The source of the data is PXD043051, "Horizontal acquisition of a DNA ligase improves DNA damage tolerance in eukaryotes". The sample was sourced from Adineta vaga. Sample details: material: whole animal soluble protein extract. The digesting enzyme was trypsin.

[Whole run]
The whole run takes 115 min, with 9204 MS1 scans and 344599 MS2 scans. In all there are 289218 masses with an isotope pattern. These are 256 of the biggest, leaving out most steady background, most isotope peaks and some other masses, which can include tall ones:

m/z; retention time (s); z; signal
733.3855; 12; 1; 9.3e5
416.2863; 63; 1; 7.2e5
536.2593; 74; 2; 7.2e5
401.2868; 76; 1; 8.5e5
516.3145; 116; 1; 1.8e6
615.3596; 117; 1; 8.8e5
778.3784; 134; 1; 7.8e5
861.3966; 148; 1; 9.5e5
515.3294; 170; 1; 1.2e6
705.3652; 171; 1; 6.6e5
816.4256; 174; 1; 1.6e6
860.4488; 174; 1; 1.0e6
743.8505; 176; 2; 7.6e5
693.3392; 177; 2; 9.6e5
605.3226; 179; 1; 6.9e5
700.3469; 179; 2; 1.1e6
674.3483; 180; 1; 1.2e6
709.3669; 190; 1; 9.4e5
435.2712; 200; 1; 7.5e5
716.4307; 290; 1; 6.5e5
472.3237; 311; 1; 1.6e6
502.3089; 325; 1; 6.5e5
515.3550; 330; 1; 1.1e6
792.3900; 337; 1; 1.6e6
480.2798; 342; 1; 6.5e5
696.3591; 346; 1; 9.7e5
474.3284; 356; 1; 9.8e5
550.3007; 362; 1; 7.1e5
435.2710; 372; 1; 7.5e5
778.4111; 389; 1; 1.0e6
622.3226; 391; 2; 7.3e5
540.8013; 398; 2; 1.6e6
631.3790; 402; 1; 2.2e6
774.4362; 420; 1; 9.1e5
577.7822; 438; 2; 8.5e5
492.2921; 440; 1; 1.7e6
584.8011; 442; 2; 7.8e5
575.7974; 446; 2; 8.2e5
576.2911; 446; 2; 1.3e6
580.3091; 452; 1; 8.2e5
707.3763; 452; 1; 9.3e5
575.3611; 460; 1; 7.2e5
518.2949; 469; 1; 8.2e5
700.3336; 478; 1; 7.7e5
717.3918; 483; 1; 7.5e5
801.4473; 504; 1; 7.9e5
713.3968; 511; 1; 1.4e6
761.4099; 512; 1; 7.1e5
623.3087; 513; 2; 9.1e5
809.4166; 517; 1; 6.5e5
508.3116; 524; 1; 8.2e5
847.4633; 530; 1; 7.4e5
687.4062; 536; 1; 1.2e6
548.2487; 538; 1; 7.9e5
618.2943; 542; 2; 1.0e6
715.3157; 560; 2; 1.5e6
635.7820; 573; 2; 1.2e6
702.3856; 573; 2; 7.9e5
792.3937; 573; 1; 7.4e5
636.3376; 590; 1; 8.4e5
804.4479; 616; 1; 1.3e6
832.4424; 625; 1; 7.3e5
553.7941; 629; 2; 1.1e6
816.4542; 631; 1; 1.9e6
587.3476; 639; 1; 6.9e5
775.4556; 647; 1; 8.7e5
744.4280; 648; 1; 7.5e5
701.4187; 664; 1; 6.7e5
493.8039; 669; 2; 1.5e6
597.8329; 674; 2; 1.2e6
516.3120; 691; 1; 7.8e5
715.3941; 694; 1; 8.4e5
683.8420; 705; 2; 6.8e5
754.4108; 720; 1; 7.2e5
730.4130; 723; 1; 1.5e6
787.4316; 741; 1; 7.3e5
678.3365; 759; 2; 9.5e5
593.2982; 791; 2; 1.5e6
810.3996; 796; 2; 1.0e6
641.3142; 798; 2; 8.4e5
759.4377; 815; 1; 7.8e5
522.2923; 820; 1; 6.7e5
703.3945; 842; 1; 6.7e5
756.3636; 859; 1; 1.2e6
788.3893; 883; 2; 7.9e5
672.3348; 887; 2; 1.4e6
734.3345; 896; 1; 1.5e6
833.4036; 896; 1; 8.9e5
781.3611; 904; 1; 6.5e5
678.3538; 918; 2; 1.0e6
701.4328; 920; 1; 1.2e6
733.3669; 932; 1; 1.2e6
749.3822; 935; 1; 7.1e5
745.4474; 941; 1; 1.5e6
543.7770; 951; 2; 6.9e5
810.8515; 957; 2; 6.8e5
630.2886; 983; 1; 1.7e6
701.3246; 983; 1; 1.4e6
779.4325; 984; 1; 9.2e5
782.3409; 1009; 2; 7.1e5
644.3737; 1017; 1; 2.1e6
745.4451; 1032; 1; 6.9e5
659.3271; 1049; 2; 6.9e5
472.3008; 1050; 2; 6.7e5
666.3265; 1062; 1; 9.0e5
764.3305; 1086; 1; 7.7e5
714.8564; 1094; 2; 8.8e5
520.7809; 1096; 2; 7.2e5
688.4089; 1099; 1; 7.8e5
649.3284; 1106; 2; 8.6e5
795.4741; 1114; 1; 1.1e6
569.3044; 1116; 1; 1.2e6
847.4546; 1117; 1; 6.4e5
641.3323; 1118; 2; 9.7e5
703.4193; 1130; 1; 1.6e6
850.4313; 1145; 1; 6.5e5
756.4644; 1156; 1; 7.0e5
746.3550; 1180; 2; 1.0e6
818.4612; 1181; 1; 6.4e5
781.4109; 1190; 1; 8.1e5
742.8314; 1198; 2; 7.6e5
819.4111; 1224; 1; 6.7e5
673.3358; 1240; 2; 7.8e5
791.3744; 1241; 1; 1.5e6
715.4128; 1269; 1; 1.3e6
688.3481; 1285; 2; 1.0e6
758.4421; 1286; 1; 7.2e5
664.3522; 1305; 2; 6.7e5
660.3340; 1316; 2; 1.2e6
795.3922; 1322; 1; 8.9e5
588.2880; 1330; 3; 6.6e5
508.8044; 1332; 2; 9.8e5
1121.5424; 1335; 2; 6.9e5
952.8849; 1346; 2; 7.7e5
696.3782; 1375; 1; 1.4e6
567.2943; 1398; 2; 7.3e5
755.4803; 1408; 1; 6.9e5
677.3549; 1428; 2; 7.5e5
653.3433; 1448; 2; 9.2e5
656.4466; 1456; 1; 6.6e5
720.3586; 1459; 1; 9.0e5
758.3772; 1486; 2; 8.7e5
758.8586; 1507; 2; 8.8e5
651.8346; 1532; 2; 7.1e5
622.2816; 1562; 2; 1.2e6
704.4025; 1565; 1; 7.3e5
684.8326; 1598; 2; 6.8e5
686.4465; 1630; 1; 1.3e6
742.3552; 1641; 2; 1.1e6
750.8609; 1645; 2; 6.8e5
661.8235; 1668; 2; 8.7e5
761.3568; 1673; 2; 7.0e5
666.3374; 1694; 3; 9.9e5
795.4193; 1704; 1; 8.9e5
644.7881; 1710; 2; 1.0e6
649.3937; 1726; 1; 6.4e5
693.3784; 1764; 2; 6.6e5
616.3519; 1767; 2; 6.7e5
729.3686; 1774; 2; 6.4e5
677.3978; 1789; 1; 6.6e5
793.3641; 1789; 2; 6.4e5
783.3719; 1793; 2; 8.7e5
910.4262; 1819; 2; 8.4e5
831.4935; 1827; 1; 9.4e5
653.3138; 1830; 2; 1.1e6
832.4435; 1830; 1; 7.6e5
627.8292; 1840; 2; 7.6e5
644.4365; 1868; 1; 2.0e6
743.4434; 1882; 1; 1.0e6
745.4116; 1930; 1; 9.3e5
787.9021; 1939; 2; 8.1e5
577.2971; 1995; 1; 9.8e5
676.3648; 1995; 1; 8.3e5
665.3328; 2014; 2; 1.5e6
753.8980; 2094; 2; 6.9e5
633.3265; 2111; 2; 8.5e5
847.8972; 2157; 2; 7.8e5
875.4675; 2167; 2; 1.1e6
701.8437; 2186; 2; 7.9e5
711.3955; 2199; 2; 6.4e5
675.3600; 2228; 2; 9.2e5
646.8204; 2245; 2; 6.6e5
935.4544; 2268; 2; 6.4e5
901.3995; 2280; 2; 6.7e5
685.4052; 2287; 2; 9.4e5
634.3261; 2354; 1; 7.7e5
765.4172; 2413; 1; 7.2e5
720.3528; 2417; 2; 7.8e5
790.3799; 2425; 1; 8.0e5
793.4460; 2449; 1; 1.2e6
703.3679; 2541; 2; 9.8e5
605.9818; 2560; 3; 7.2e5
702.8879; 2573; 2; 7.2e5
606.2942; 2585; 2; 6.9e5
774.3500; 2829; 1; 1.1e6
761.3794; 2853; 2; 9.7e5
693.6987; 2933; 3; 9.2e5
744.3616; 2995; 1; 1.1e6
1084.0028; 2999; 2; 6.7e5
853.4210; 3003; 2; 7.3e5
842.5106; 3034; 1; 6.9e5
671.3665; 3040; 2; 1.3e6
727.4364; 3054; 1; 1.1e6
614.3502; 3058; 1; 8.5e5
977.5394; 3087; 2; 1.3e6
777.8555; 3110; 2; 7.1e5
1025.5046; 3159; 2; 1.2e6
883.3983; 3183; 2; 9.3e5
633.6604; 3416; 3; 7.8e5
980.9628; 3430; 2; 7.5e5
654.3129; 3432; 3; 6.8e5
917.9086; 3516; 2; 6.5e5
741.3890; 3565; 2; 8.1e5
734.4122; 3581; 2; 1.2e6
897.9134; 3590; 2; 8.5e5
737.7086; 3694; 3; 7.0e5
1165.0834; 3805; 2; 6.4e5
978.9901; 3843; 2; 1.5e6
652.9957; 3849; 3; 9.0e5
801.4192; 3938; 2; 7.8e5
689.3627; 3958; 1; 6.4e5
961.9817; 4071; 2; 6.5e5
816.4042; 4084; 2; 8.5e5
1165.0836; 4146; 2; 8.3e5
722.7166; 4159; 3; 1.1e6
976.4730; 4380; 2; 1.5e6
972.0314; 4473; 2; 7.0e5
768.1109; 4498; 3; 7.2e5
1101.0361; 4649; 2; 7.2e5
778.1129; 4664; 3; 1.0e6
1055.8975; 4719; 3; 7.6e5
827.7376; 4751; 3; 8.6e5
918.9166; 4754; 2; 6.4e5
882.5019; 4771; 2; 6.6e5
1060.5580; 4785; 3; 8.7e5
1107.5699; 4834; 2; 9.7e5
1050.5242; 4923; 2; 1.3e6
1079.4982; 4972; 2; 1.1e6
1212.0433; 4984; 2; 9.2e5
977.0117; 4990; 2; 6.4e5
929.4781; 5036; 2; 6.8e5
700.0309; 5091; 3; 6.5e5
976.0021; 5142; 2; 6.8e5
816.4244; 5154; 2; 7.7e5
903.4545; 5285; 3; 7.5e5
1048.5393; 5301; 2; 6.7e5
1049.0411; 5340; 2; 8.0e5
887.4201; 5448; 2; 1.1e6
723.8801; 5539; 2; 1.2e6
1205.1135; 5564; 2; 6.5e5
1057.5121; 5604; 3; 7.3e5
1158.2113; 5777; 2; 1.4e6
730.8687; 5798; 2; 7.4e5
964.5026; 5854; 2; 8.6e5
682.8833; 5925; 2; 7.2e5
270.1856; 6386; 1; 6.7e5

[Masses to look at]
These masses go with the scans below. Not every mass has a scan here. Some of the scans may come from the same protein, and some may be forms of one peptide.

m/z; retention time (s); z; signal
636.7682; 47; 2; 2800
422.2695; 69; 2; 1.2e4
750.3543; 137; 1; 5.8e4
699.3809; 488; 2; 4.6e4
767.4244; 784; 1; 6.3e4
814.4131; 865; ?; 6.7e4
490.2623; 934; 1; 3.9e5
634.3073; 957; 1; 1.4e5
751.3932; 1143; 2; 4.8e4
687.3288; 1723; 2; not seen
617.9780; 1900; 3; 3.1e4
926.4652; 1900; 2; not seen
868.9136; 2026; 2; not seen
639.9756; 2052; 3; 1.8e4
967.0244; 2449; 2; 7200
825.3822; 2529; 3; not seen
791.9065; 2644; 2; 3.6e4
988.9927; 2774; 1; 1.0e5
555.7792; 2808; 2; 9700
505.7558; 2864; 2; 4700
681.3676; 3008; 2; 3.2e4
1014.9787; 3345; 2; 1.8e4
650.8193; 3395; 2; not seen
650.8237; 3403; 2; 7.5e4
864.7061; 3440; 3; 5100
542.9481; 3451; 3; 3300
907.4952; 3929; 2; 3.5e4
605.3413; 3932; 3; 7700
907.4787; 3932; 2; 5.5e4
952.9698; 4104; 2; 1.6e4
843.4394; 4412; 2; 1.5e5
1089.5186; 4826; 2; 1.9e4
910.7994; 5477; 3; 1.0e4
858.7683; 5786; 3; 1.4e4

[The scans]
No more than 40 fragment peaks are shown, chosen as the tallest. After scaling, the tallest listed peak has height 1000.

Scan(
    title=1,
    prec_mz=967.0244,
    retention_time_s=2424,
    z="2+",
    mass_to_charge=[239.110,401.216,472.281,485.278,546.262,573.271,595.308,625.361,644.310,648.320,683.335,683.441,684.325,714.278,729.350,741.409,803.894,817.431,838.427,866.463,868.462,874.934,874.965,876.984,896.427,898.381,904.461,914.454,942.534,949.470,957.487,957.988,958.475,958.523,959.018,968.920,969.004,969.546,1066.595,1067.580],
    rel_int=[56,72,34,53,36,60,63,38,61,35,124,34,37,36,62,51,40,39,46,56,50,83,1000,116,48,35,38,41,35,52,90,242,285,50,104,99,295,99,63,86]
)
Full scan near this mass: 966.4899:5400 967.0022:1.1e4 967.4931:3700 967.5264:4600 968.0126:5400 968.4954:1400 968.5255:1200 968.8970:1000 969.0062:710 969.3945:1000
Peptide call: ALPPSESGKPVLIAGDPER
ID confidence: probable, 90%
From: Malate dehydrogenase (IZO911_LOCUS34815, A0A815EPE4, Adineta steineri)
Fragment assignments: 401.216 y3, 573.271 y5, 644.310 y6, 969.546 y9, 485.278 y9^2+, 1066.595 y10, 874.965 y17^2+, 595.308 b6, 817.431 y16-H2O^2+, 866.463 y17-NH3^2+, 958.523 precursor-NH3^2+, 959.018 precursor-NH3^2+ isotope

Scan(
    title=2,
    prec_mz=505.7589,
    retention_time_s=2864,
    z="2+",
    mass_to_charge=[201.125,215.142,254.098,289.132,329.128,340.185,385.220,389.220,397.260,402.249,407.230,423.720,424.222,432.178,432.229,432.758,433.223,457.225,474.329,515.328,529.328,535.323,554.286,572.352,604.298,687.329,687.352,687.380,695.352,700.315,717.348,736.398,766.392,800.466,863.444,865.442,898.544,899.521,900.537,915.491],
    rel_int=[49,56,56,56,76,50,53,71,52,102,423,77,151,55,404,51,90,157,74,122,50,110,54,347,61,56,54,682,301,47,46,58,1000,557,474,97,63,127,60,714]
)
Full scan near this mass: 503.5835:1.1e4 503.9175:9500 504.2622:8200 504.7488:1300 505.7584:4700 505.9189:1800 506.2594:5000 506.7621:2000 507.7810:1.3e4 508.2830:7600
Peptide call: no peptide assigned

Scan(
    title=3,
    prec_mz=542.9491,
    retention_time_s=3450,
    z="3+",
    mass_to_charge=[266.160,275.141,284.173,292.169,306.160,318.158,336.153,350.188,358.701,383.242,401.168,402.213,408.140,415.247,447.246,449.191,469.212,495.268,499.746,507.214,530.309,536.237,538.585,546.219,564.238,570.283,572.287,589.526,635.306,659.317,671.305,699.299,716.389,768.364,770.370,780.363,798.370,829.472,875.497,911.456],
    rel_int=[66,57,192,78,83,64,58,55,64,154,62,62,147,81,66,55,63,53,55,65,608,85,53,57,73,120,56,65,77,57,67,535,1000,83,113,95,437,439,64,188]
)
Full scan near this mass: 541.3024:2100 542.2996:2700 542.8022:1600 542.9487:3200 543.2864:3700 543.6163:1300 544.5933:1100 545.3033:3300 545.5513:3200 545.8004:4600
Peptide call: YKDEYVLWFVHK
ID confidence: secure, 99%
From: Uncharacterized protein (EDS130_LOCUS27731, A0A814ZR79, Adineta ricciae)
Fragment assignments: 284.173 y2, 383.242 y3, 530.309 y4, 716.389 y5, 358.701 y5^2+, 829.472 y6, 415.247 y6^2+, 292.169 b2, 536.237 b4, 699.299 b5, 798.370 b6, 911.456 b7, 266.160 y2-H2O, 350.188 y5-NH3^2+, 275.141 b2-NH3, 780.363 b6-H2O, 671.305 a5, 770.370 a6, 408.140 int DEY, 507.214 int DEYV, 570.283 int WFVH

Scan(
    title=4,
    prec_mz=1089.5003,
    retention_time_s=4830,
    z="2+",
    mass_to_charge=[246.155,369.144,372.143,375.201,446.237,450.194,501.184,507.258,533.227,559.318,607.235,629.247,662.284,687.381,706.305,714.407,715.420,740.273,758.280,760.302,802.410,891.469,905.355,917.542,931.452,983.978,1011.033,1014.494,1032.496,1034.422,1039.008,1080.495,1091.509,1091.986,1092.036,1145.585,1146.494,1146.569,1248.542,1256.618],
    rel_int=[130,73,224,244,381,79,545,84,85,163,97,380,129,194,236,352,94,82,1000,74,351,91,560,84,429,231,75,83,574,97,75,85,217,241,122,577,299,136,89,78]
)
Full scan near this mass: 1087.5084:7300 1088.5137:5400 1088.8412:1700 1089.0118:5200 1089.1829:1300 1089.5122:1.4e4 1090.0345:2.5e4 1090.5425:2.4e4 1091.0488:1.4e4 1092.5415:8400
Peptide call: M[+15.9949]SSSTPKPVTLEGSC[+57.0215]HC[+57.0215]QR
ID confidence: probable, 90%
From: CENP-V/GFA domain-containing protein (EDS130_LOCUS7971, A0A813X7S7, Adineta ricciae)
Fragment assignments: 760.302 y5, 1146.494 y9, 607.235 b6, 931.452 b9, 1032.496 b10, 1145.585 b11, 1014.494 b10-H2O, 1256.618 b12-H2O, 1080.495 precursor-H2O^2+

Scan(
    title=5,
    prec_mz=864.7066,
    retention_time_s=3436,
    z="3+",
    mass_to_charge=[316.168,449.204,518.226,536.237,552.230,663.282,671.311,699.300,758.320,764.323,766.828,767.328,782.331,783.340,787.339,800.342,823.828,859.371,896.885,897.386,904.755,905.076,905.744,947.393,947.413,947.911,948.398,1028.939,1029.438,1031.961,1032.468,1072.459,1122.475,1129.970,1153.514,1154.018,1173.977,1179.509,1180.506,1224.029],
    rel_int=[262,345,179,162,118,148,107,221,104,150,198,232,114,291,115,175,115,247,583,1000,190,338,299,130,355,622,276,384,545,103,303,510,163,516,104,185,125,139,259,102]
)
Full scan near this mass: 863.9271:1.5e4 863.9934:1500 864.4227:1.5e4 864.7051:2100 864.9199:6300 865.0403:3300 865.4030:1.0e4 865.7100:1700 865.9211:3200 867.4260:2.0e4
Peptide call: FSVDSYTPYPYMIC[+57.0215]HC[+57.0215]HADTK
ID confidence: probable, 90%
From: CENP-V/GFA domain-containing protein (EDS130_LOCUS7971, A0A813X7S7, Adineta ricciae)
Fragment assignments: 766.828 y12^2+, 896.885 y14^2+, 947.413 y15^2+, 1028.939 y16^2+, 1072.459 y17^2+, 1129.970 y18^2+, 1179.509 y19^2+, 449.204 b4, 536.237 b5, 699.300 b6, 800.342 b7, 758.320 y12-NH3^2+, 316.168 b3-H2O, 518.226 b5-H2O, 782.331 b7-H2O, 767.328 y12^2+ isotope, 897.386 y14^2+ isotope, 947.911 y15^2+ isotope, 1029.438 y16^2+ isotope

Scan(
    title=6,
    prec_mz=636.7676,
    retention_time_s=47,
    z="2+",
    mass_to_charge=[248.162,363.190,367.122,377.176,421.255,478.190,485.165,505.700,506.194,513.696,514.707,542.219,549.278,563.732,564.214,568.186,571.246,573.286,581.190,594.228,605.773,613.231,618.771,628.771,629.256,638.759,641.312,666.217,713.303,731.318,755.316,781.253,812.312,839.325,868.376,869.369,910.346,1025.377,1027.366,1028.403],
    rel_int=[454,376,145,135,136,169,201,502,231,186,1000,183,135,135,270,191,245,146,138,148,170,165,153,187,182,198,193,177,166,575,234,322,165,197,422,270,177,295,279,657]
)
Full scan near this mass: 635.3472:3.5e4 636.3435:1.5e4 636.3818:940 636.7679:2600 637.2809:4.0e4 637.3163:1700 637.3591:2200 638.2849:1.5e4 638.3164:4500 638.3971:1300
Peptide call: MIC[+57.0215]HC[+57.0215]HADTK
ID confidence: secure, 99%
From: CENP-V/GFA domain-containing protein (EDS130_LOCUS7971, A0A813X7S7, Adineta ricciae)
Fragment assignments: 248.162 y2, 363.190 y3, 731.318 y6, 868.376 y7, 1028.403 y8, 514.707 y8^2+, 571.246 y9^2+, 542.219 b4, 839.325 b6, 910.346 b7, 1025.377 b8, 713.303 y6-H2O, 505.700 y8-H2O^2+, 506.194 y8-NH3^2+

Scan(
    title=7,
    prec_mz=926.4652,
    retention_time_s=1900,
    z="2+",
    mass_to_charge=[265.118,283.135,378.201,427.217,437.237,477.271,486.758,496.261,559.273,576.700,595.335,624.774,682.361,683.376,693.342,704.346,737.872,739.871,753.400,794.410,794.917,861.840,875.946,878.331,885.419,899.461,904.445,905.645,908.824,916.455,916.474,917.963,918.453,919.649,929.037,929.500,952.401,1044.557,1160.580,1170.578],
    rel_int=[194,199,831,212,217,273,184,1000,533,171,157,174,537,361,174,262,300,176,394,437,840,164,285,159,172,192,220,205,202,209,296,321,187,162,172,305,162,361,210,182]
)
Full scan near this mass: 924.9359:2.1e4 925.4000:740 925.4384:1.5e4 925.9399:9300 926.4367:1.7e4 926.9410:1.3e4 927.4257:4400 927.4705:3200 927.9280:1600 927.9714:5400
Peptide call: TYIVTDDKYASVPHSR
ID confidence: favoured, 75%
Fragment assignments: 496.261 y4, 595.335 y5, 682.361 y6, 753.400 y7, 916.455 y8, 1044.557 y9, 737.872 y13^2+, 794.410 y14^2+, 875.946 y15^2+, 265.118 b2, 378.201 b3, 477.271 b4, 693.342 b6, 1170.578 b10, 918.453 b8-H2O, 917.963 precursor-NH3^2+

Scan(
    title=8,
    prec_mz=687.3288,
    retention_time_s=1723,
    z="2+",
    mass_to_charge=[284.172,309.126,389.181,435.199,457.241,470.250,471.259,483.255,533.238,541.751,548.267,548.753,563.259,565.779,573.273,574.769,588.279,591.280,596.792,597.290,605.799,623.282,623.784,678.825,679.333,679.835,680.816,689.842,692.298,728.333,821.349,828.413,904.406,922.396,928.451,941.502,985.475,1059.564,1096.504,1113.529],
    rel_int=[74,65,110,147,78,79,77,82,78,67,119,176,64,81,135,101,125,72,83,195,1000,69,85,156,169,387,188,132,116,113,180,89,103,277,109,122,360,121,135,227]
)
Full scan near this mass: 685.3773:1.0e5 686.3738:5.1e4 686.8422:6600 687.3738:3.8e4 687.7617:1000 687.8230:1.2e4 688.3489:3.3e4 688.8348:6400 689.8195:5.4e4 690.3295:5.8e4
Peptide call: YPQGSIEEWHK
ID confidence: secure, 99%
From: CENP-V/GFA domain-containing protein (EDS130_LOCUS7971, A0A813X7S7, Adineta ricciae)
Fragment assignments: 284.172 y2, 470.250 y3, 728.333 y5, 928.451 y7, 985.475 y8, 1113.529 y9, 605.799 y10^2+, 389.181 b3, 533.238 b5, 904.406 b8, 1096.504 y9-NH3, 548.267 y9-H2O^2+, 548.753 y9-NH3^2+, 596.792 y10-H2O^2+, 597.290 y10-NH3^2+, 678.825 precursor-NH3^2+, 483.255 int PQGSI

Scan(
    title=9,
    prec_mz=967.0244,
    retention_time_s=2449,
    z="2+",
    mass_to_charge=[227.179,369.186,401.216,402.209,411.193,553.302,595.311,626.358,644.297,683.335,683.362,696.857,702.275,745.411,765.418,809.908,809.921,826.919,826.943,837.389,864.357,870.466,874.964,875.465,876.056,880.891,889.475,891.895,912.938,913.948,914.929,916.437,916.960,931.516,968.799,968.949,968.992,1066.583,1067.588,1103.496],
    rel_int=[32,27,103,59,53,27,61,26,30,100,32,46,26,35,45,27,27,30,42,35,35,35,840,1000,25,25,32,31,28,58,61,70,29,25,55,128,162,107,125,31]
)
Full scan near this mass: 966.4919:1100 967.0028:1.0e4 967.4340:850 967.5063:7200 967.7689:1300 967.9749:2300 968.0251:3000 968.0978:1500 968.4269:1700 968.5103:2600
Same precursor as scan 1 and at about the same time. Recurring here: that scan's b6, y3, y6, y10 and y17^2+.
Peptide call: ALPPSESGKPVLIAGDPER
ID confidence: probable, 90%
From: Malate dehydrogenase (IZO911_LOCUS34815, A0A815EPE4, Adineta steineri)
Fragment assignments: 401.216 y3, 644.297 y6, 870.466 y8, 1066.583 y10, 626.358 y12^2+, 874.964 y17^2+, 931.516 y18^2+, 595.311 b6, 875.465 y17^2+ isotope, 1067.588 y10 isotope

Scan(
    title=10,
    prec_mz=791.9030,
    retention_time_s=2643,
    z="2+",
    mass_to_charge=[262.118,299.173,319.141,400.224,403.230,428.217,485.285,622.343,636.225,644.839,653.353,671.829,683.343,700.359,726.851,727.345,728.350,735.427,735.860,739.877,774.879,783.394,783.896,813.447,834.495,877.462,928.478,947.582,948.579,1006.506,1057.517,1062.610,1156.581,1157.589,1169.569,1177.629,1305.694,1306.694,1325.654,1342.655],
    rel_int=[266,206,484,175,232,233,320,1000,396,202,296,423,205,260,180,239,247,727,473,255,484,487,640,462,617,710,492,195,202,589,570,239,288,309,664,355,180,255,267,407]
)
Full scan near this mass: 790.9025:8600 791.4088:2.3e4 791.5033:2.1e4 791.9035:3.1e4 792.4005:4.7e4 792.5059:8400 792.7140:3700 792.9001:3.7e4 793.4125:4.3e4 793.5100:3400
Peptide call: NYQDDIVLHVNPR
ID confidence: secure, 99%
From: Galectin (XAT740_LOCUS25078, A0A814YDR5, Adineta ricciae)
Fragment assignments: 485.285 y4, 622.343 y5, 735.427 y6, 834.495 y7, 947.582 y8, 1062.610 y9, 1177.629 y10, 1305.694 y11, 653.353 y11^2+, 636.225 b5, 644.839 y11-NH3^2+, 783.394 precursor-NH3^2+, 783.896 precursor-NH3^2+ isotope, 948.579 y8 isotope, 1306.694 y11 isotope

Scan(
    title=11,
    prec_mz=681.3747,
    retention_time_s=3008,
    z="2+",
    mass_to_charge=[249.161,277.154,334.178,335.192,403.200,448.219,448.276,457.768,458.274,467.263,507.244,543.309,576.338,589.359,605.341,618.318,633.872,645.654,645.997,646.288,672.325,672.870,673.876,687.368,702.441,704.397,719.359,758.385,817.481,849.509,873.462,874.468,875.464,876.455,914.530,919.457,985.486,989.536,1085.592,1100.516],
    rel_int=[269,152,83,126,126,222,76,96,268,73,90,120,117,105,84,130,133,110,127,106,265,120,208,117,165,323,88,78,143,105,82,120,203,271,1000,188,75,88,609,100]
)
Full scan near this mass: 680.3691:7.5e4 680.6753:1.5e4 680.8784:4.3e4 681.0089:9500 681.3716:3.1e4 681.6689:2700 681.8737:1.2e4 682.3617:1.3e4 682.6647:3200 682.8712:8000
Peptide call: YLGNPIQQITSK
ID confidence: secure, 99%
From: Uncharacterized protein (BJG266_LOCUS17818, A0A814JCY1, Adineta steineri)
Fragment assignments: 335.192 y3, 448.276 y4, 576.338 y5, 704.397 y6, 817.481 y7, 914.530 y8, 457.768 y8^2+, 1085.592 y10, 277.154 b2, 334.178 b3, 448.219 b4, 687.368 y6-NH3, 249.161 a2, 672.870 precursor-NH3^2+, 467.263 int PIQQ

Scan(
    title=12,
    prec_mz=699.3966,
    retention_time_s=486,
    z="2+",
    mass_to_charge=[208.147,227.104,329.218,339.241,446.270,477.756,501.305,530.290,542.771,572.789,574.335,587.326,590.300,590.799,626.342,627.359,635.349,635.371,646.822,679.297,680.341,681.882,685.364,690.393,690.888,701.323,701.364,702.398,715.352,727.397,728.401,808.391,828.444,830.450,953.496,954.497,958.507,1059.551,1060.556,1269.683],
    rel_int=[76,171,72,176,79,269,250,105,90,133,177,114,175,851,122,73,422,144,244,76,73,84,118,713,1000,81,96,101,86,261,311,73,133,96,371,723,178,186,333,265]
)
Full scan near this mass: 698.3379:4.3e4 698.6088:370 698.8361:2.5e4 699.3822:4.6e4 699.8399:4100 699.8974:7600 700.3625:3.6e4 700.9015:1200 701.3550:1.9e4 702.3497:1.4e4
Peptide call: KPLTQQQQTGIR
ID confidence: secure, 99%
From: VWFA domain-containing protein (BJG266_LOCUS5757, A0A813TLI1, Adineta steineri)
Fragment assignments: 446.270 y4, 574.335 y5, 702.398 y6, 830.450 y7, 958.507 y8, 1059.551 y9, 530.290 y9^2+, 1269.683 y11, 635.349 y11^2+, 339.241 b3, 685.364 y6-NH3, 626.342 y11-H2O^2+, 208.147 b2-H2O, 690.393 precursor-H2O^2+, 690.888 precursor-NH3^2+

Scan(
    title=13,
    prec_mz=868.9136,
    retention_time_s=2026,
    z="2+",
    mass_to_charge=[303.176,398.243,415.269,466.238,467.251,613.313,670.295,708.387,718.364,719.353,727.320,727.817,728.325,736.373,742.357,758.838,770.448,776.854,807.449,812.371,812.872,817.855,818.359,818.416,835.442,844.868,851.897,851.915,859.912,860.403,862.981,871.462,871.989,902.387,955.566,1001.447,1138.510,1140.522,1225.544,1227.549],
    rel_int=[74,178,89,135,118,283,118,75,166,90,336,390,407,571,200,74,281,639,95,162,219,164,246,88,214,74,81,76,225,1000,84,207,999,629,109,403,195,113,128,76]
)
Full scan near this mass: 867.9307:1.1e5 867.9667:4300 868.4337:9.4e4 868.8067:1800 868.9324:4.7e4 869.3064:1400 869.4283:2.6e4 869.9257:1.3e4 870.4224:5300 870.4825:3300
Peptide call: IAVNNSHVC[+57.0215]EFYQR
ID confidence: secure, 99%
From: Galectin (XAT740_LOCUS25078, A0A814YDR5, Adineta ricciae)
Fragment assignments: 303.176 y2, 466.238 y3, 613.313 y4, 742.357 y5, 902.387 y6, 1001.447 y7, 1138.510 y8, 1225.544 y9, 670.295 y10^2+, 727.320 y11^2+, 776.854 y12^2+, 812.371 y13^2+, 398.243 b4, 736.373 b7, 835.442 b8, 718.364 b7-H2O, 719.353 b7-NH3, 818.416 b8-NH3, 807.449 a8, 859.912 precursor-H2O^2+, 860.403 precursor-NH3^2+, 727.817 y11^2+ isotope, 728.325 y11^2+ 2nd isotope, 812.872 y13^2+ isotope

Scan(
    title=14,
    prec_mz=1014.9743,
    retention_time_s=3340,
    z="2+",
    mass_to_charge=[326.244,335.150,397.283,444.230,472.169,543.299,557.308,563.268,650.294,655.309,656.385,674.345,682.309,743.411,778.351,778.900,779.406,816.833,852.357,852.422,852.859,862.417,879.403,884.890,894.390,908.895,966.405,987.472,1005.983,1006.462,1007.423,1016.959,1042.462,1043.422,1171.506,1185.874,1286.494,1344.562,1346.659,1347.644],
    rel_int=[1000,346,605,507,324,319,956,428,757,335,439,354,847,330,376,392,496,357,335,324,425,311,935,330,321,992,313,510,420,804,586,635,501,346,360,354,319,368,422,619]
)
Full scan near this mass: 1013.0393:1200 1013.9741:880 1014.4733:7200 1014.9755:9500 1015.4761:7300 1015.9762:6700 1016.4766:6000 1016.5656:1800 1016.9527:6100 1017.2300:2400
Peptide call: LVIAC[+57.0215]VSDEYTQSEVC[+57.0215]R
ID confidence: secure, 99%
From: non-specific serine/threonine protein kinase (QVE165_LOCUS11972, A0A814CQJ7, Adineta steineri)
Fragment assignments: 335.150 y2, 563.268 y4, 650.294 y5, 778.351 y6, 879.403 y7, 1042.462 y8, 1171.506 y9, 816.833 y13^2+, 852.357 y14^2+, 908.895 y15^2+, 326.244 b3, 397.283 b4, 557.308 b5, 656.385 b6, 743.411 b7, 987.472 b9, 1005.983 precursor-H2O^2+, 1006.462 precursor-NH3^2+, 444.230 int VIAC[+57.0215], 852.859 y14^2+ isotope

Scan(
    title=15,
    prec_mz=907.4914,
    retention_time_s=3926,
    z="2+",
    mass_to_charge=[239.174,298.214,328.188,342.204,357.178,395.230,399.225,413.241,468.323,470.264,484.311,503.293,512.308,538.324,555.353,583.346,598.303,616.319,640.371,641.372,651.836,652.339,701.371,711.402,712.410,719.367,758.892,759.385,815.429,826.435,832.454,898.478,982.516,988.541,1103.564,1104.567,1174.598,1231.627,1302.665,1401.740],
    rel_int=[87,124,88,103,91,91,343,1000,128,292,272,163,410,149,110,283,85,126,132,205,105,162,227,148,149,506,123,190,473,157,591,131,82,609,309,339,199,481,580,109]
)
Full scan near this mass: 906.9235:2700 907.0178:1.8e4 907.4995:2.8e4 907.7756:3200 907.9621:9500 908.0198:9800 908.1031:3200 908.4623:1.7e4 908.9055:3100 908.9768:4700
Peptide call: AVLEVAGADGVITDAERK
ID confidence: secure, 99%
From: Co-chaperone DjlA N-terminal domain-containing protein (IZO911_LOCUS16464, A0A814F6K2, Adineta steineri)
Fragment assignments: 503.293 y4, 719.367 y6, 832.454 y7, 988.541 y9, 1103.564 y10, 1174.598 y11, 1231.627 y12, 616.319 y12^2+, 1302.665 y13, 651.836 y13^2+, 1401.740 y14, 701.371 y14^2+, 413.241 b4, 512.308 b5, 583.346 b6, 640.371 b7, 711.402 b8, 826.435 b9, 982.516 b11, 815.429 y7-NH3, 395.230 b4-H2O, 484.311 a5, 555.353 a6, 898.478 precursor-H2O^2+, 342.204 int VLE, 357.178 int EVAG, 652.339 y13^2+ isotope, 1104.567 y10 isotope

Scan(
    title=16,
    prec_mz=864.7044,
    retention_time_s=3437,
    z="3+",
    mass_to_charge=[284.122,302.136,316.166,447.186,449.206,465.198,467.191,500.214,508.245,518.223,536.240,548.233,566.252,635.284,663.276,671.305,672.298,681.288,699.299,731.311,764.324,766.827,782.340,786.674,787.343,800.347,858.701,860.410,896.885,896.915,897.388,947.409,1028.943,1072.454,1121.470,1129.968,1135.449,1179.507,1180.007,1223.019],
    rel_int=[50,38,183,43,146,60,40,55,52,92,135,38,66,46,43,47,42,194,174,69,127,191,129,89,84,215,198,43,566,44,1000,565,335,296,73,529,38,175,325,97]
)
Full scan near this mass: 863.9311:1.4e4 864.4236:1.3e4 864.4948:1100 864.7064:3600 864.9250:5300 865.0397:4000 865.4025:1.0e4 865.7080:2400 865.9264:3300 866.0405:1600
The same precursor as scan 5 and at about the same time. Shared peaks include scan 5's b7, y12^2+, y14^2+, y15^2+, y16^2+, y17^2+, y18^2+ and y19^2+.
Peptide call: FSVDSYTPYPYMIC[+57.0215]HC[+57.0215]HADTK
ID confidence: secure, 99%
From: CENP-V/GFA domain-containing protein (EDS130_LOCUS7971, A0A813X7S7, Adineta ricciae)
Fragment assignments: 731.311 y6, 766.827 y12^2+, 896.885 y14^2+, 947.409 y15^2+, 1028.943 y16^2+, 1072.454 y17^2+, 1129.968 y18^2+, 1179.507 y19^2+, 786.674 y19^3+, 1223.019 y20^2+, 449.206 b4, 536.240 b5, 699.299 b6, 800.347 b7, 1121.470 y18-NH3^2+, 316.166 b3-H2O, 518.223 b5-H2O, 681.288 b6-H2O, 782.340 b7-H2O, 671.305 a6, 858.701 precursor-H2O^3+, 302.136 int SVD, 465.198 int VDSY, 897.388 y14^2+ isotope, 1180.007 y19^2+ isotope

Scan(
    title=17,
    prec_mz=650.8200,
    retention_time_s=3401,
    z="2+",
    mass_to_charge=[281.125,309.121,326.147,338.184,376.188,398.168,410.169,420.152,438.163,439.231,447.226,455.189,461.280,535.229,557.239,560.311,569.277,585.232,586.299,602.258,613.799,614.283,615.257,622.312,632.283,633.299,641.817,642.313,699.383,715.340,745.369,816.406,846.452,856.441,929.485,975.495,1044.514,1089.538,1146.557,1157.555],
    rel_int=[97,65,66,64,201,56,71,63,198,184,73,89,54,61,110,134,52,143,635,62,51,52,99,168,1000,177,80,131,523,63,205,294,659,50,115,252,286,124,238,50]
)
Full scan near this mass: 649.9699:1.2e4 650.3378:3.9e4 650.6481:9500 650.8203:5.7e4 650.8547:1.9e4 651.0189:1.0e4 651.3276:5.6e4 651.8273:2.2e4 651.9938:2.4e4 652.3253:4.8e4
Peptide call: GPGNEFIFTYR
ID confidence: secure, 99%
From: BNR repeat-containing family member (BJG266_LOCUS4385, A0A813RPK5, Adineta steineri)
Fragment assignments: 338.184 y2, 439.231 y3, 586.299 y4, 699.383 y5, 846.452 y6, 975.495 y7, 1089.538 y8, 1146.557 y9, 622.312 y10^2+, 326.147 b4, 455.189 b5, 602.258 b6, 715.340 b7, 569.277 y4-NH3, 613.799 y10-NH3^2+, 309.121 b4-NH3, 438.163 b5-NH3, 585.232 b6-NH3, 641.817 precursor-H2O^2+, 642.313 precursor-NH3^2+, 398.168 int PGNE

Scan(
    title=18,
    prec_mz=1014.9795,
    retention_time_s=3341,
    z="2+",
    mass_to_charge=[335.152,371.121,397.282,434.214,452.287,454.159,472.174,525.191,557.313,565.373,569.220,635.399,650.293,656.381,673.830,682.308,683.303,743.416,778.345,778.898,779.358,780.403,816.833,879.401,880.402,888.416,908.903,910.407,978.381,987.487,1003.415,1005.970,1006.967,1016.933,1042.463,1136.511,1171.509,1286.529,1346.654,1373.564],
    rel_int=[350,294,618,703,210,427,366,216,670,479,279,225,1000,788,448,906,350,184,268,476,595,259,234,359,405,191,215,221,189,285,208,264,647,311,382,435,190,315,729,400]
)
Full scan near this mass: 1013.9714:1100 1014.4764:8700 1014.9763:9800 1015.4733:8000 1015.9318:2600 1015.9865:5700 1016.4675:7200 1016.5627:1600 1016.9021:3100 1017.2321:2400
The same precursor as scan 14 and at about the same time. Shared peaks include scan 14's y2, y5, y6, y7, y8, y9, y13^2+ and y15^2+.
Peptide call: LVIAC[+57.0215]VSDEYTQSEVC[+57.0215]R
ID confidence: secure, 99%
From: non-specific serine/threonine protein kinase (QVE165_LOCUS11972, A0A814CQJ7, Adineta steineri)
Fragment assignments: 335.152 y2, 434.214 y3, 650.293 y5, 778.345 y6, 879.401 y7, 1042.463 y8, 1171.509 y9, 1286.529 y10, 1373.564 y11, 816.833 y13^2+, 908.903 y15^2+, 397.282 b4, 557.313 b5, 656.381 b6, 743.416 b7, 987.487 b9, 1005.970 precursor-H2O^2+, 880.402 y7 isotope

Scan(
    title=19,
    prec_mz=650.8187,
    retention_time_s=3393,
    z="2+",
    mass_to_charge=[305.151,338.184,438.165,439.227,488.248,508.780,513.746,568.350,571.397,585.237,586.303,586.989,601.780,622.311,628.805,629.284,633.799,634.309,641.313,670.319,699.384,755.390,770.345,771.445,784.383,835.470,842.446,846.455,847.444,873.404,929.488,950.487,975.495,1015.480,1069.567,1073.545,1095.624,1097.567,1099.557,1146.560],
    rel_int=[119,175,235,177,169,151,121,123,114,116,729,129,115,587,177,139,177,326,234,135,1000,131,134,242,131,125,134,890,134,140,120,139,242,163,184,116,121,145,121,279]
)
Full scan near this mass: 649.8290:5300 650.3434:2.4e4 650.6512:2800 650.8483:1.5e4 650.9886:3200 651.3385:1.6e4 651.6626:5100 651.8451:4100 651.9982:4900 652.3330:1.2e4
The same precursor as scan 17 and at about the same time. Shared peaks include scan 17's y2, y3, y4, y5, y6, y7, y9 and y10^2+.
Peptide call: GPGNEFIFTYR
ID confidence: secure, 99%
From: BNR repeat-containing family member (BJG266_LOCUS4385, A0A813RPK5, Adineta steineri)
Fragment assignments: 338.184 y2, 439.227 y3, 586.303 y4, 699.384 y5, 846.455 y6, 975.495 y7, 488.248 y7^2+, 1146.560 y9, 622.311 y10^2+, 438.165 b5-NH3, 585.237 b6-NH3

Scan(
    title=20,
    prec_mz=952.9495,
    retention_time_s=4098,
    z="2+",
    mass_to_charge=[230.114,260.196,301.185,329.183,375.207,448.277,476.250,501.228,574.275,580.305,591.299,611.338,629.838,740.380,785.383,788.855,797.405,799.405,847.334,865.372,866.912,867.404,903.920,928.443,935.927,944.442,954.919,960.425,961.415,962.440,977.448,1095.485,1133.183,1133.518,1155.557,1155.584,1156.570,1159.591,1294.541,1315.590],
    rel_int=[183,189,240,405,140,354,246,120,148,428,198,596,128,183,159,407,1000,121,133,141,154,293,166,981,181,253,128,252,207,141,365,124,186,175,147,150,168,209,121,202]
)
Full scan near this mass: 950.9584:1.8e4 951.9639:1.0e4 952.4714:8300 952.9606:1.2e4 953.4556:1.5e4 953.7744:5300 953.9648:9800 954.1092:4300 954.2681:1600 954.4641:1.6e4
Peptide call: TAGVFNC[+57.0215]NIMGEYSTLK
ID confidence: secure, 99%
From: CENP-V/GFA domain-containing protein (EDS130_LOCUS7971, A0A813X7S7, Adineta ricciae)
Fragment assignments: 260.196 y2, 448.277 y4, 611.338 y5, 740.380 y6, 797.405 y7, 928.443 y8, 1155.584 y10, 1315.590 y11, 788.855 y13^2+, 866.912 y15^2+, 230.114 b3, 329.183 b4, 476.250 b5, 977.448 b9, 1294.541 b12, 847.334 b8-NH3, 960.425 b9-NH3, 301.185 a4, 944.442 precursor-NH3^2+

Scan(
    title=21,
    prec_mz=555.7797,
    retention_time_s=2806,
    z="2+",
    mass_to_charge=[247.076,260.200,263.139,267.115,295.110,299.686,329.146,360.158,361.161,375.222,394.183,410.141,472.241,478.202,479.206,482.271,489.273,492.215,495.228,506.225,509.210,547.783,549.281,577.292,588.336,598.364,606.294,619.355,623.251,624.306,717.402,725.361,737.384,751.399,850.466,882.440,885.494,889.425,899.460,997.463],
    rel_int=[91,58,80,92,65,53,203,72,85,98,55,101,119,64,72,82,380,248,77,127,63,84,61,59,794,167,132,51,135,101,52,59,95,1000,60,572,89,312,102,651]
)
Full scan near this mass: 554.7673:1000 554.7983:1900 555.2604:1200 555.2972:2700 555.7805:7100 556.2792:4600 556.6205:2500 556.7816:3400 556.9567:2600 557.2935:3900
Peptide call: LDMYVNDIK
ID confidence: secure, 99%
From: Malate dehydrogenase (IZO911_LOCUS34815, A0A815EPE4, Adineta steineri)
Fragment assignments: 260.200 y2, 375.222 y3, 489.273 y4, 588.336 y5, 751.399 y6, 882.440 y7, 997.463 y8, 360.158 b3, 472.241 y4-NH3, 247.076 int DM, 263.139 int YV, 267.115 int MY-CO, 295.110 int MY, 329.146 int VND, 394.183 int MYV, 410.141 int DMY, 509.210 int DMYV

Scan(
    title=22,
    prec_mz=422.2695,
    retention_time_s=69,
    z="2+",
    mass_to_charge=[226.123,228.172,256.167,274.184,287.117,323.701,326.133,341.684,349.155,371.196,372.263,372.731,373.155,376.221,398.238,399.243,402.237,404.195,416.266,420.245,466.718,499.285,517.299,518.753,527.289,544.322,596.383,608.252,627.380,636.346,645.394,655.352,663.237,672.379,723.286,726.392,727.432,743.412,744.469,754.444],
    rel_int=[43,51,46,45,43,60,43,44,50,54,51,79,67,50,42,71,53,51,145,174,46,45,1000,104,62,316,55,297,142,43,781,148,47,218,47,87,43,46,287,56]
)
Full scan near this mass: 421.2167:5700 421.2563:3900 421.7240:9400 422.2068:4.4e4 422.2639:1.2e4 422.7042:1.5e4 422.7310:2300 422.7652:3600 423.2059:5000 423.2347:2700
Peptide call: VVKPTATK
ID confidence: secure, 99%
From: VWFA domain-containing protein (BJG266_LOCUS5757, A0A813TLI1, Adineta steineri)
Fragment assignments: 420.245 y4, 517.299 y5, 645.394 y6, 744.469 y7, 372.731 y7^2+, 596.383 b6, 402.237 y4-H2O, 499.285 y5-H2O, 627.380 y6-H2O, 727.432 y7-NH3, 228.172 int VK, 371.196 int PTAT, 398.238 int KPTA

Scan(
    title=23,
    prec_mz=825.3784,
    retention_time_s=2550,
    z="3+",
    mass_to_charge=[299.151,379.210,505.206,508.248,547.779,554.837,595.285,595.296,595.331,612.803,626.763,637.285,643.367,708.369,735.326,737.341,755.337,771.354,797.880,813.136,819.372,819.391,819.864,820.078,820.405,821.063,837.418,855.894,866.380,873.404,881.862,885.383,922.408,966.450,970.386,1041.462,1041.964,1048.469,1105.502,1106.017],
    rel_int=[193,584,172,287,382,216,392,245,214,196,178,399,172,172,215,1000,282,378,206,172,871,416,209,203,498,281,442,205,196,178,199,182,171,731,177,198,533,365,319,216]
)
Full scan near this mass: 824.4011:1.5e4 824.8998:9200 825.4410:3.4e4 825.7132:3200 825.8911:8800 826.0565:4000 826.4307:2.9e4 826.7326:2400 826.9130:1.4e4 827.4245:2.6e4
Peptide call: YTKDEQDQ[+0.9840]EIEKEELTDGFR
ID confidence: probable, 85%
Other possibilities: YTKDEQ[+0.9840]DQEIEKEELTDGFR (outside chance, 10%)
From: VWFA domain-containing protein (BJG266_LOCUS5757, A0A813TLI1, Adineta steineri)
Fragment assignments (top candidate): 379.210 y3, 595.285 y5, 708.369 y6, 837.418 y7, 966.450 y8, 547.779 y9^2+, 797.880 y13^2+, 1041.462 y17^2+, 1105.502 y18^2+, 737.341 y18^3+, 508.248 b4, 637.285 b5, 505.206 b8^2+, 819.372 b13^2+, 1048.469 b17^2+, 819.391 y7-H2O

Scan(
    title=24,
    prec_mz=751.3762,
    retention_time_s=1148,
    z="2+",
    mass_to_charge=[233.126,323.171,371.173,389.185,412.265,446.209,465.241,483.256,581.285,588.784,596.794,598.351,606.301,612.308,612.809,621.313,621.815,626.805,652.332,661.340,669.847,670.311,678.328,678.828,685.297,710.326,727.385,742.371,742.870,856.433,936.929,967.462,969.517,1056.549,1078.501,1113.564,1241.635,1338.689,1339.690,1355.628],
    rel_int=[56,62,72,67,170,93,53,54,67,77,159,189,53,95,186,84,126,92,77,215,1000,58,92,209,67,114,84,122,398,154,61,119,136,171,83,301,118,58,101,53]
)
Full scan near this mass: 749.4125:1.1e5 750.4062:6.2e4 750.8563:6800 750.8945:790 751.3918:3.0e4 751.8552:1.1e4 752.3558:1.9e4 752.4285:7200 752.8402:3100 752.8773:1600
Against scan 8, this peptide measures about 128.09 Da heavier. Recurring here: that scan's b3. Shifted by that mass: scan 8's y2 to 412.265 (y3 here), y3 to 598.351 (y4 here), y5 to 856.433 (y6 here), y7 to 1056.549 (y8 here), y8 to 1113.564 (y9 here).
Peptide call: YPQGSIEEWHKK
ID confidence: secure, 99%
From: CENP-V/GFA domain-containing protein (EDS130_LOCUS7971, A0A813X7S7, Adineta ricciae)
Fragment assignments: 412.265 y3, 598.351 y4, 727.385 y5, 856.433 y6, 969.517 y7, 1056.549 y8, 1113.564 y9, 1241.635 y10, 621.313 y10^2+, 1338.689 y11, 669.847 y11^2+, 389.185 b3, 446.209 b4, 1355.628 b11, 678.328 b11^2+, 612.308 y10-H2O^2+, 612.809 y10-NH3^2+, 661.340 y11-NH3^2+, 371.173 b3-H2O, 233.126 a2, 742.371 precursor-H2O^2+, 742.870 precursor-NH3^2+, 483.256 int PQGSI, 581.285 int EWHK, 621.815 y10^2+ isotope

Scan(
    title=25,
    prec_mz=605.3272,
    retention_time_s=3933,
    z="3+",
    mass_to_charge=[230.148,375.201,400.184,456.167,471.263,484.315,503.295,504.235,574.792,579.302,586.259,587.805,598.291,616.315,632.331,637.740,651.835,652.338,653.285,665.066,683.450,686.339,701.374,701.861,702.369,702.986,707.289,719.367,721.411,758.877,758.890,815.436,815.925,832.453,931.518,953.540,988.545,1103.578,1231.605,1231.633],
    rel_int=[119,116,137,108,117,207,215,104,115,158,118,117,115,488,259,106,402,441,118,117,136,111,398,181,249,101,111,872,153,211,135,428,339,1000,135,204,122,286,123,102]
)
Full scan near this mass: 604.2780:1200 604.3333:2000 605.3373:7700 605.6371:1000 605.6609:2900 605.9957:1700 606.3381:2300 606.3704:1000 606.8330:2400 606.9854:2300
The same neutral mass as scan 15, in a different charge state and at about the same time. The peaks in common include that scan's y6, y7, y9, y10, y12, y12^2+, y13^2+ and y14^2+.
Peptide call: AVLEVAGADGVITDAERK
ID confidence: secure, 99%
From: Co-chaperone DjlA N-terminal domain-containing protein (IZO911_LOCUS16464, A0A814F6K2, Adineta steineri)
Fragment assignments: 503.295 y4, 719.367 y6, 832.453 y7, 931.518 y8, 988.545 y9, 1103.578 y10, 587.805 y11^2+, 1231.633 y12, 616.315 y12^2+, 651.835 y13^2+, 701.374 y14^2+, 815.436 y7-NH3, 579.302 y11-NH3^2+, 652.338 y13^2+ isotope

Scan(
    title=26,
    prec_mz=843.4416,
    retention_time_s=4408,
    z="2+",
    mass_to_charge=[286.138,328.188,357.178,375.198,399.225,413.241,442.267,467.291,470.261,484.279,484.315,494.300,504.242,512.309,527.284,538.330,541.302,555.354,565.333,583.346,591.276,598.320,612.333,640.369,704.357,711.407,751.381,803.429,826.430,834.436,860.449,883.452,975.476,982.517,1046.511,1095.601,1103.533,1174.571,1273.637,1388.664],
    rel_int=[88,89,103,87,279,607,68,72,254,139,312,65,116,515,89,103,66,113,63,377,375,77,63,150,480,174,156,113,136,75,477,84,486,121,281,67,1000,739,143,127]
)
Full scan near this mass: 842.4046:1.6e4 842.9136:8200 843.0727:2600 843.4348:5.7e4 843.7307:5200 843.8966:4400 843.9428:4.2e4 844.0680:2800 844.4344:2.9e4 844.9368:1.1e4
Relative to scan 25, the neutral mass is about 128.09 Da lighter. Moved by the same mass: scan 25's y4 to 375.198 (y3 here), y6 to 591.276 (y5 here), y7 to 704.357 (y6 here), y8 to 803.429 (y7 here), y9 to 860.449 (y8 here).
Peptide call: AVLEVAGADGVITDAER
ID confidence: secure, 99%
From: Co-chaperone DjlA N-terminal domain-containing protein (IZO911_LOCUS16464, A0A814F6K2, Adineta steineri)
Fragment assignments: 375.198 y3, 591.276 y5, 704.357 y6, 803.429 y7, 860.449 y8, 975.476 y9, 1046.511 y10, 1103.533 y11, 1174.571 y12, 1273.637 y13, 413.241 b4, 512.309 b5, 583.346 b6, 640.369 b7, 711.407 b8, 826.430 b9, 883.452 b10, 982.517 b11, 1095.601 b12, 494.300 b5-H2O, 565.333 b6-H2O, 484.315 a5, 555.354 a6, 834.436 precursor-H2O^2+, 357.178 int EVAG

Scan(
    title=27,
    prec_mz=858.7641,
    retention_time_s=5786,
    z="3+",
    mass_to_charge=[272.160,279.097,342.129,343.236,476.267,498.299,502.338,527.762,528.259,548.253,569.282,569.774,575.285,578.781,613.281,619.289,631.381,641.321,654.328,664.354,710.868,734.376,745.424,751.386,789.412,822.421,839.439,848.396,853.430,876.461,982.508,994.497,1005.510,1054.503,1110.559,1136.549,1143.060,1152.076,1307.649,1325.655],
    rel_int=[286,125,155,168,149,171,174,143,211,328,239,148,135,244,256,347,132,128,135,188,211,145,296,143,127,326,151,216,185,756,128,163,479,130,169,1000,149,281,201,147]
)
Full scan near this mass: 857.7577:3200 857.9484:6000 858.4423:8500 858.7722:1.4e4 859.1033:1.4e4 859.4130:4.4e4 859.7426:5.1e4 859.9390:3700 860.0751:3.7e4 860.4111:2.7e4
Peptide call: no peptide assigned

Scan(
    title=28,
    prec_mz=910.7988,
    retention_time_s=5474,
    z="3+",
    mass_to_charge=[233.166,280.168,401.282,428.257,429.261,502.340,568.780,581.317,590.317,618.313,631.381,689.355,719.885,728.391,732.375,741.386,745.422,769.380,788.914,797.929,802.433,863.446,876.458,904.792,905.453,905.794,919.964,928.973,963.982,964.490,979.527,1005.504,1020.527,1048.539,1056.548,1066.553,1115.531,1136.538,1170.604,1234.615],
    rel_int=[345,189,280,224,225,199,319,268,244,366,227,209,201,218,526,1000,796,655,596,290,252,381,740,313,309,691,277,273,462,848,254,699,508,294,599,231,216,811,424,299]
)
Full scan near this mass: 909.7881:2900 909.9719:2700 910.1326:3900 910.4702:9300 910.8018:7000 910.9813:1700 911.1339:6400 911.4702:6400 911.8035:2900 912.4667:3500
Peptide call: no peptide assigned

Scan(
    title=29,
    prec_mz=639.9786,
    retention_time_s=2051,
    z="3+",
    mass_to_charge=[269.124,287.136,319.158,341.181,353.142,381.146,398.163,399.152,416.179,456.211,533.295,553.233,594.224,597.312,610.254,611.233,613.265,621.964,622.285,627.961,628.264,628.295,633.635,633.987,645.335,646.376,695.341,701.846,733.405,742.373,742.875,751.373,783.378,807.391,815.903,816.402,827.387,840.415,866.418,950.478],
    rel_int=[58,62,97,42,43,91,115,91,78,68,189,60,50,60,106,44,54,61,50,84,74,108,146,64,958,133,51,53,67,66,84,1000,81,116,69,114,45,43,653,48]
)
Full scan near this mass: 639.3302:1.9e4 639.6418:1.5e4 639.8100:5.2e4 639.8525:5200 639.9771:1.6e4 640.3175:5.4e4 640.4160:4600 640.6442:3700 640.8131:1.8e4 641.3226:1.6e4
Peptide call: unidentified

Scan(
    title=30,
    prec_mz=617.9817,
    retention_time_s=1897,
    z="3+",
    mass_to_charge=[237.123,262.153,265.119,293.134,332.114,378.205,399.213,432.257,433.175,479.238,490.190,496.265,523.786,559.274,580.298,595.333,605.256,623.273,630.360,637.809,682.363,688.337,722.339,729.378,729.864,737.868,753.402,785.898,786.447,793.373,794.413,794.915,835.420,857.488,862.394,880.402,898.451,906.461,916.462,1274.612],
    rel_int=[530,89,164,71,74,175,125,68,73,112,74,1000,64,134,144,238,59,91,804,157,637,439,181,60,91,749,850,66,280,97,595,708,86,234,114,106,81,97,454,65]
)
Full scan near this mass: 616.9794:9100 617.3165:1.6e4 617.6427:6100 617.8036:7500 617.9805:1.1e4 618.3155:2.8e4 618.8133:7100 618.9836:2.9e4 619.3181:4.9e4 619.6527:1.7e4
Peptide call: TYIVTDDKYASVPHSR
ID confidence: favoured, 75%
Fragment assignments: 262.153 y2, 399.213 y3, 496.265 y4, 595.333 y5, 682.363 y6, 753.402 y7, 916.462 y8, 580.298 y10^2+, 1274.612 y11, 637.809 y11^2+, 688.337 y12^2+, 737.868 y13^2+, 794.413 y14^2+, 265.119 b2, 378.205 b3, 479.238 y4-NH3, 898.451 y8-H2O, 785.898 y14-NH3^2+, 237.123 a2, 794.915 y14^2+ isotope

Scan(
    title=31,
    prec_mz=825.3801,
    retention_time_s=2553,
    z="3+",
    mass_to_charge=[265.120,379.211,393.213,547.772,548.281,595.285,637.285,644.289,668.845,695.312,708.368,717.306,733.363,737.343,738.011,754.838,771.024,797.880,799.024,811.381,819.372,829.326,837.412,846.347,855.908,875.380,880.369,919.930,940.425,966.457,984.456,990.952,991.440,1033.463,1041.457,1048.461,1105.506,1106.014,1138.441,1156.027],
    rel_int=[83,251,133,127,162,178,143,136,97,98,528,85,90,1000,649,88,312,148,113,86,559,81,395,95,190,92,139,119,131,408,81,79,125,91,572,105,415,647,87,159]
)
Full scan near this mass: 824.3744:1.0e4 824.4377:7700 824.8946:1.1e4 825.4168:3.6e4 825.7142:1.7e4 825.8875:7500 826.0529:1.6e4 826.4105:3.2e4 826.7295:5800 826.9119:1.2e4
Same precursor as scan 23 and at about the same time. Recurring here: that scan's y6, y7, y8, y9^2+, y13^2+, y17^2+, y18^2+ and y18^3+.
Peptide call: YTKDEQDQ[+0.9840]EIEKEELTDGFR
ID confidence: secure, 98%
From: VWFA domain-containing protein (BJG266_LOCUS5757, A0A813TLI1, Adineta steineri)
Fragment assignments: 379.211 y3, 595.285 y5, 708.368 y6, 837.412 y7, 966.457 y8, 547.772 y9^2+, 668.845 y11^2+, 733.363 y12^2+, 797.880 y13^2+, 1041.457 y17^2+, 1105.506 y18^2+, 737.343 y18^3+, 1156.027 y19^2+, 771.024 y19^3+, 265.120 b2, 393.213 b3, 637.285 b5, 880.369 b7, 1138.441 b9, 754.838 b12^2+, 819.372 b13^2+, 940.425 b15^2+, 990.952 b16^2+, 1048.461 b17^2+, 875.380 b14-NH3^2+, 1106.014 y18^2+ isotope

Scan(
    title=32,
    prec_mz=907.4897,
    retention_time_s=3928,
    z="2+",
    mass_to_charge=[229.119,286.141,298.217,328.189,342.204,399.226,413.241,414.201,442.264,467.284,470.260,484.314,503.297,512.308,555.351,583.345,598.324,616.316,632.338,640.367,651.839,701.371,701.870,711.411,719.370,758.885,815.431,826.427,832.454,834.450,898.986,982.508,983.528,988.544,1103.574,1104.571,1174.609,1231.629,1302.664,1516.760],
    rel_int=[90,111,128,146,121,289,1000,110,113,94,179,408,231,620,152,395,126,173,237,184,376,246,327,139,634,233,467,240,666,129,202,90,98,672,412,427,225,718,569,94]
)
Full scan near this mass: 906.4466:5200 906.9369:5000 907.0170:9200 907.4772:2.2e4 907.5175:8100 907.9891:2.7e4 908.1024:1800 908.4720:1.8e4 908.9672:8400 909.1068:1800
Same precursor as scan 15 and at about the same time. Shared peaks include that scan's y9, y10, y11, y12, y12^2+, y13, y13^2+ and y14^2+.
Peptide call: AVLEVAGADGVITDAERK
ID confidence: secure, 99%
From: Co-chaperone DjlA N-terminal domain-containing protein (IZO911_LOCUS16464, A0A814F6K2, Adineta steineri)
Fragment assignments: 503.297 y4, 719.370 y6, 832.454 y7, 988.544 y9, 1103.574 y10, 1174.609 y11, 1231.629 y12, 616.316 y12^2+, 1302.664 y13, 651.839 y13^2+, 701.371 y14^2+, 413.241 b4, 512.308 b5, 583.345 b6, 640.367 b7, 711.411 b8, 826.427 b9, 982.508 b11, 815.431 y7-NH3, 484.314 a5, 555.351 a6, 898.986 precursor-NH3^2+, 229.119 int EV, 342.204 int VLE, 701.870 y14^2+ isotope, 1104.571 y10 isotope

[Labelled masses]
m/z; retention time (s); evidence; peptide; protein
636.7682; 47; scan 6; MIC[+57.0215]HC[+57.0215]HADTK; CENP-V/GFA domain-containing protein (A0A813X7S7)
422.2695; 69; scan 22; VVKPTATK; VWFA domain-containing protein (A0A813TLI1)
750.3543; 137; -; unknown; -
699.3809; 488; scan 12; KPLTQQQQTGIR; VWFA domain-containing protein (A0A813TLI1)
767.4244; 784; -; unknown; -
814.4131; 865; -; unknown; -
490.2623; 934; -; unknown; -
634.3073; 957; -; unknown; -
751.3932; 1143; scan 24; YPQGSIEEWHKK; CENP-V/GFA domain-containing protein (A0A813X7S7)
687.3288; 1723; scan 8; YPQGSIEEWHK; CENP-V/GFA domain-containing protein (A0A813X7S7)
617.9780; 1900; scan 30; TYIVTDDKYASVPHSR (uncertain); -
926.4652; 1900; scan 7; TYIVTDDKYASVPHSR (uncertain); -
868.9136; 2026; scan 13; IAVNNSHVC[+57.0215]EFYQR; Galectin (A0A814YDR5)
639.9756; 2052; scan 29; unknown; -
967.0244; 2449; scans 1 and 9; ALPPSESGKPVLIAGDPER; Malate dehydrogenase (A0A815EPE4)
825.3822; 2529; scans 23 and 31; YTKDEQDQ[+0.9840]EIEKEELTDGFR; VWFA domain-containing protein (A0A813TLI1)
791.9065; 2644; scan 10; NYQDDIVLHVNPR; Galectin (A0A814YDR5)
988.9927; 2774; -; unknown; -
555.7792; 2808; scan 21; LDMYVNDIK; Malate dehydrogenase (A0A815EPE4)
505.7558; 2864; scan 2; unknown; -
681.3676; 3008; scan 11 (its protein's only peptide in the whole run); YLGNPIQQITSK; Uncharacterized protein (A0A814JCY1) (rests on one peptide)
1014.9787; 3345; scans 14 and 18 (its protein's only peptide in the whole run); LVIAC[+57.0215]VSDEYTQSEVC[+57.0215]R; non-specific serine/threonine protein kinase (A0A814CQJ7) (rests on one peptide)
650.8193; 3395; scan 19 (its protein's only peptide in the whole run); GPGNEFIFTYR; BNR repeat-containing family member (A0A813RPK5) (rests on one peptide)
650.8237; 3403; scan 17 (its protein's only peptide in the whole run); GPGNEFIFTYR; BNR repeat-containing family member (A0A813RPK5) (rests on one peptide)
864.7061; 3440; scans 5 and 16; FSVDSYTPYPYMIC[+57.0215]HC[+57.0215]HADTK; CENP-V/GFA domain-containing protein (A0A813X7S7)
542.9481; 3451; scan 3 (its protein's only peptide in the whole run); YKDEYVLWFVHK; Uncharacterized protein (A0A814ZR79) (rests on one peptide)
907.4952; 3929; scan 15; AVLEVAGADGVITDAERK; Co-chaperone DjlA N-terminal domain-containing protein (A0A814F6K2)
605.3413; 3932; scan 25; AVLEVAGADGVITDAERK; Co-chaperone DjlA N-terminal domain-containing protein (A0A814F6K2)
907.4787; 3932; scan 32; AVLEVAGADGVITDAERK; Co-chaperone DjlA N-terminal domain-containing protein (A0A814F6K2)
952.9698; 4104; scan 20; TAGVFNC[+57.0215]NIMGEYSTLK; CENP-V/GFA domain-containing protein (A0A813X7S7)
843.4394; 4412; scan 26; AVLEVAGADGVITDAER; Co-chaperone DjlA N-terminal domain-containing protein (A0A814F6K2)
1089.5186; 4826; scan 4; M[+15.9949]SSSTPKPVTLEGSC[+57.0215]HC[+57.0215]QR; CENP-V/GFA domain-containing protein (A0A813X7S7)
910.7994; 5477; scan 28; unknown; -
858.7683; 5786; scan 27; unknown; -

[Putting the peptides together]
- Scans 1, 9 and 21: 2 peptides of Malate dehydrogenase (IZO911_LOCUS34815, A0A815EPE4, Adineta steineri). These scans cover residues 88-96 and 334-352 of its 389 residues.
- Scans 4, 5, 6, 8, 16, 20 and 24: 6 peptides of CENP-V/GFA domain-containing protein (EDS130_LOCUS7971, A0A813X7S7, Adineta ricciae). These scans cover residues 1-19, 22-59 and 158-169 of its 180 residues.
- Scans 10 and 13: 2 peptides of Galectin (XAT740_LOCUS25078, A0A814YDR5, Adineta ricciae). These scans cover residues 48-60 and 105-118 of its 338 residues.
- Scans 12, 22, 23 and 31: 3 peptides of VWFA domain-containing protein (BJG266_LOCUS5757, A0A813TLI1, Adineta steineri). These scans cover residues 821-832, 862-869 and 916-935 of its 1368 residues.
- Scans 15, 25, 26 and 32: 2 peptides of Co-chaperone DjlA N-terminal domain-containing protein (IZO911_LOCUS16464, A0A814F6K2, Adineta steineri). These scans cover residues 37-54 of its 179 residues.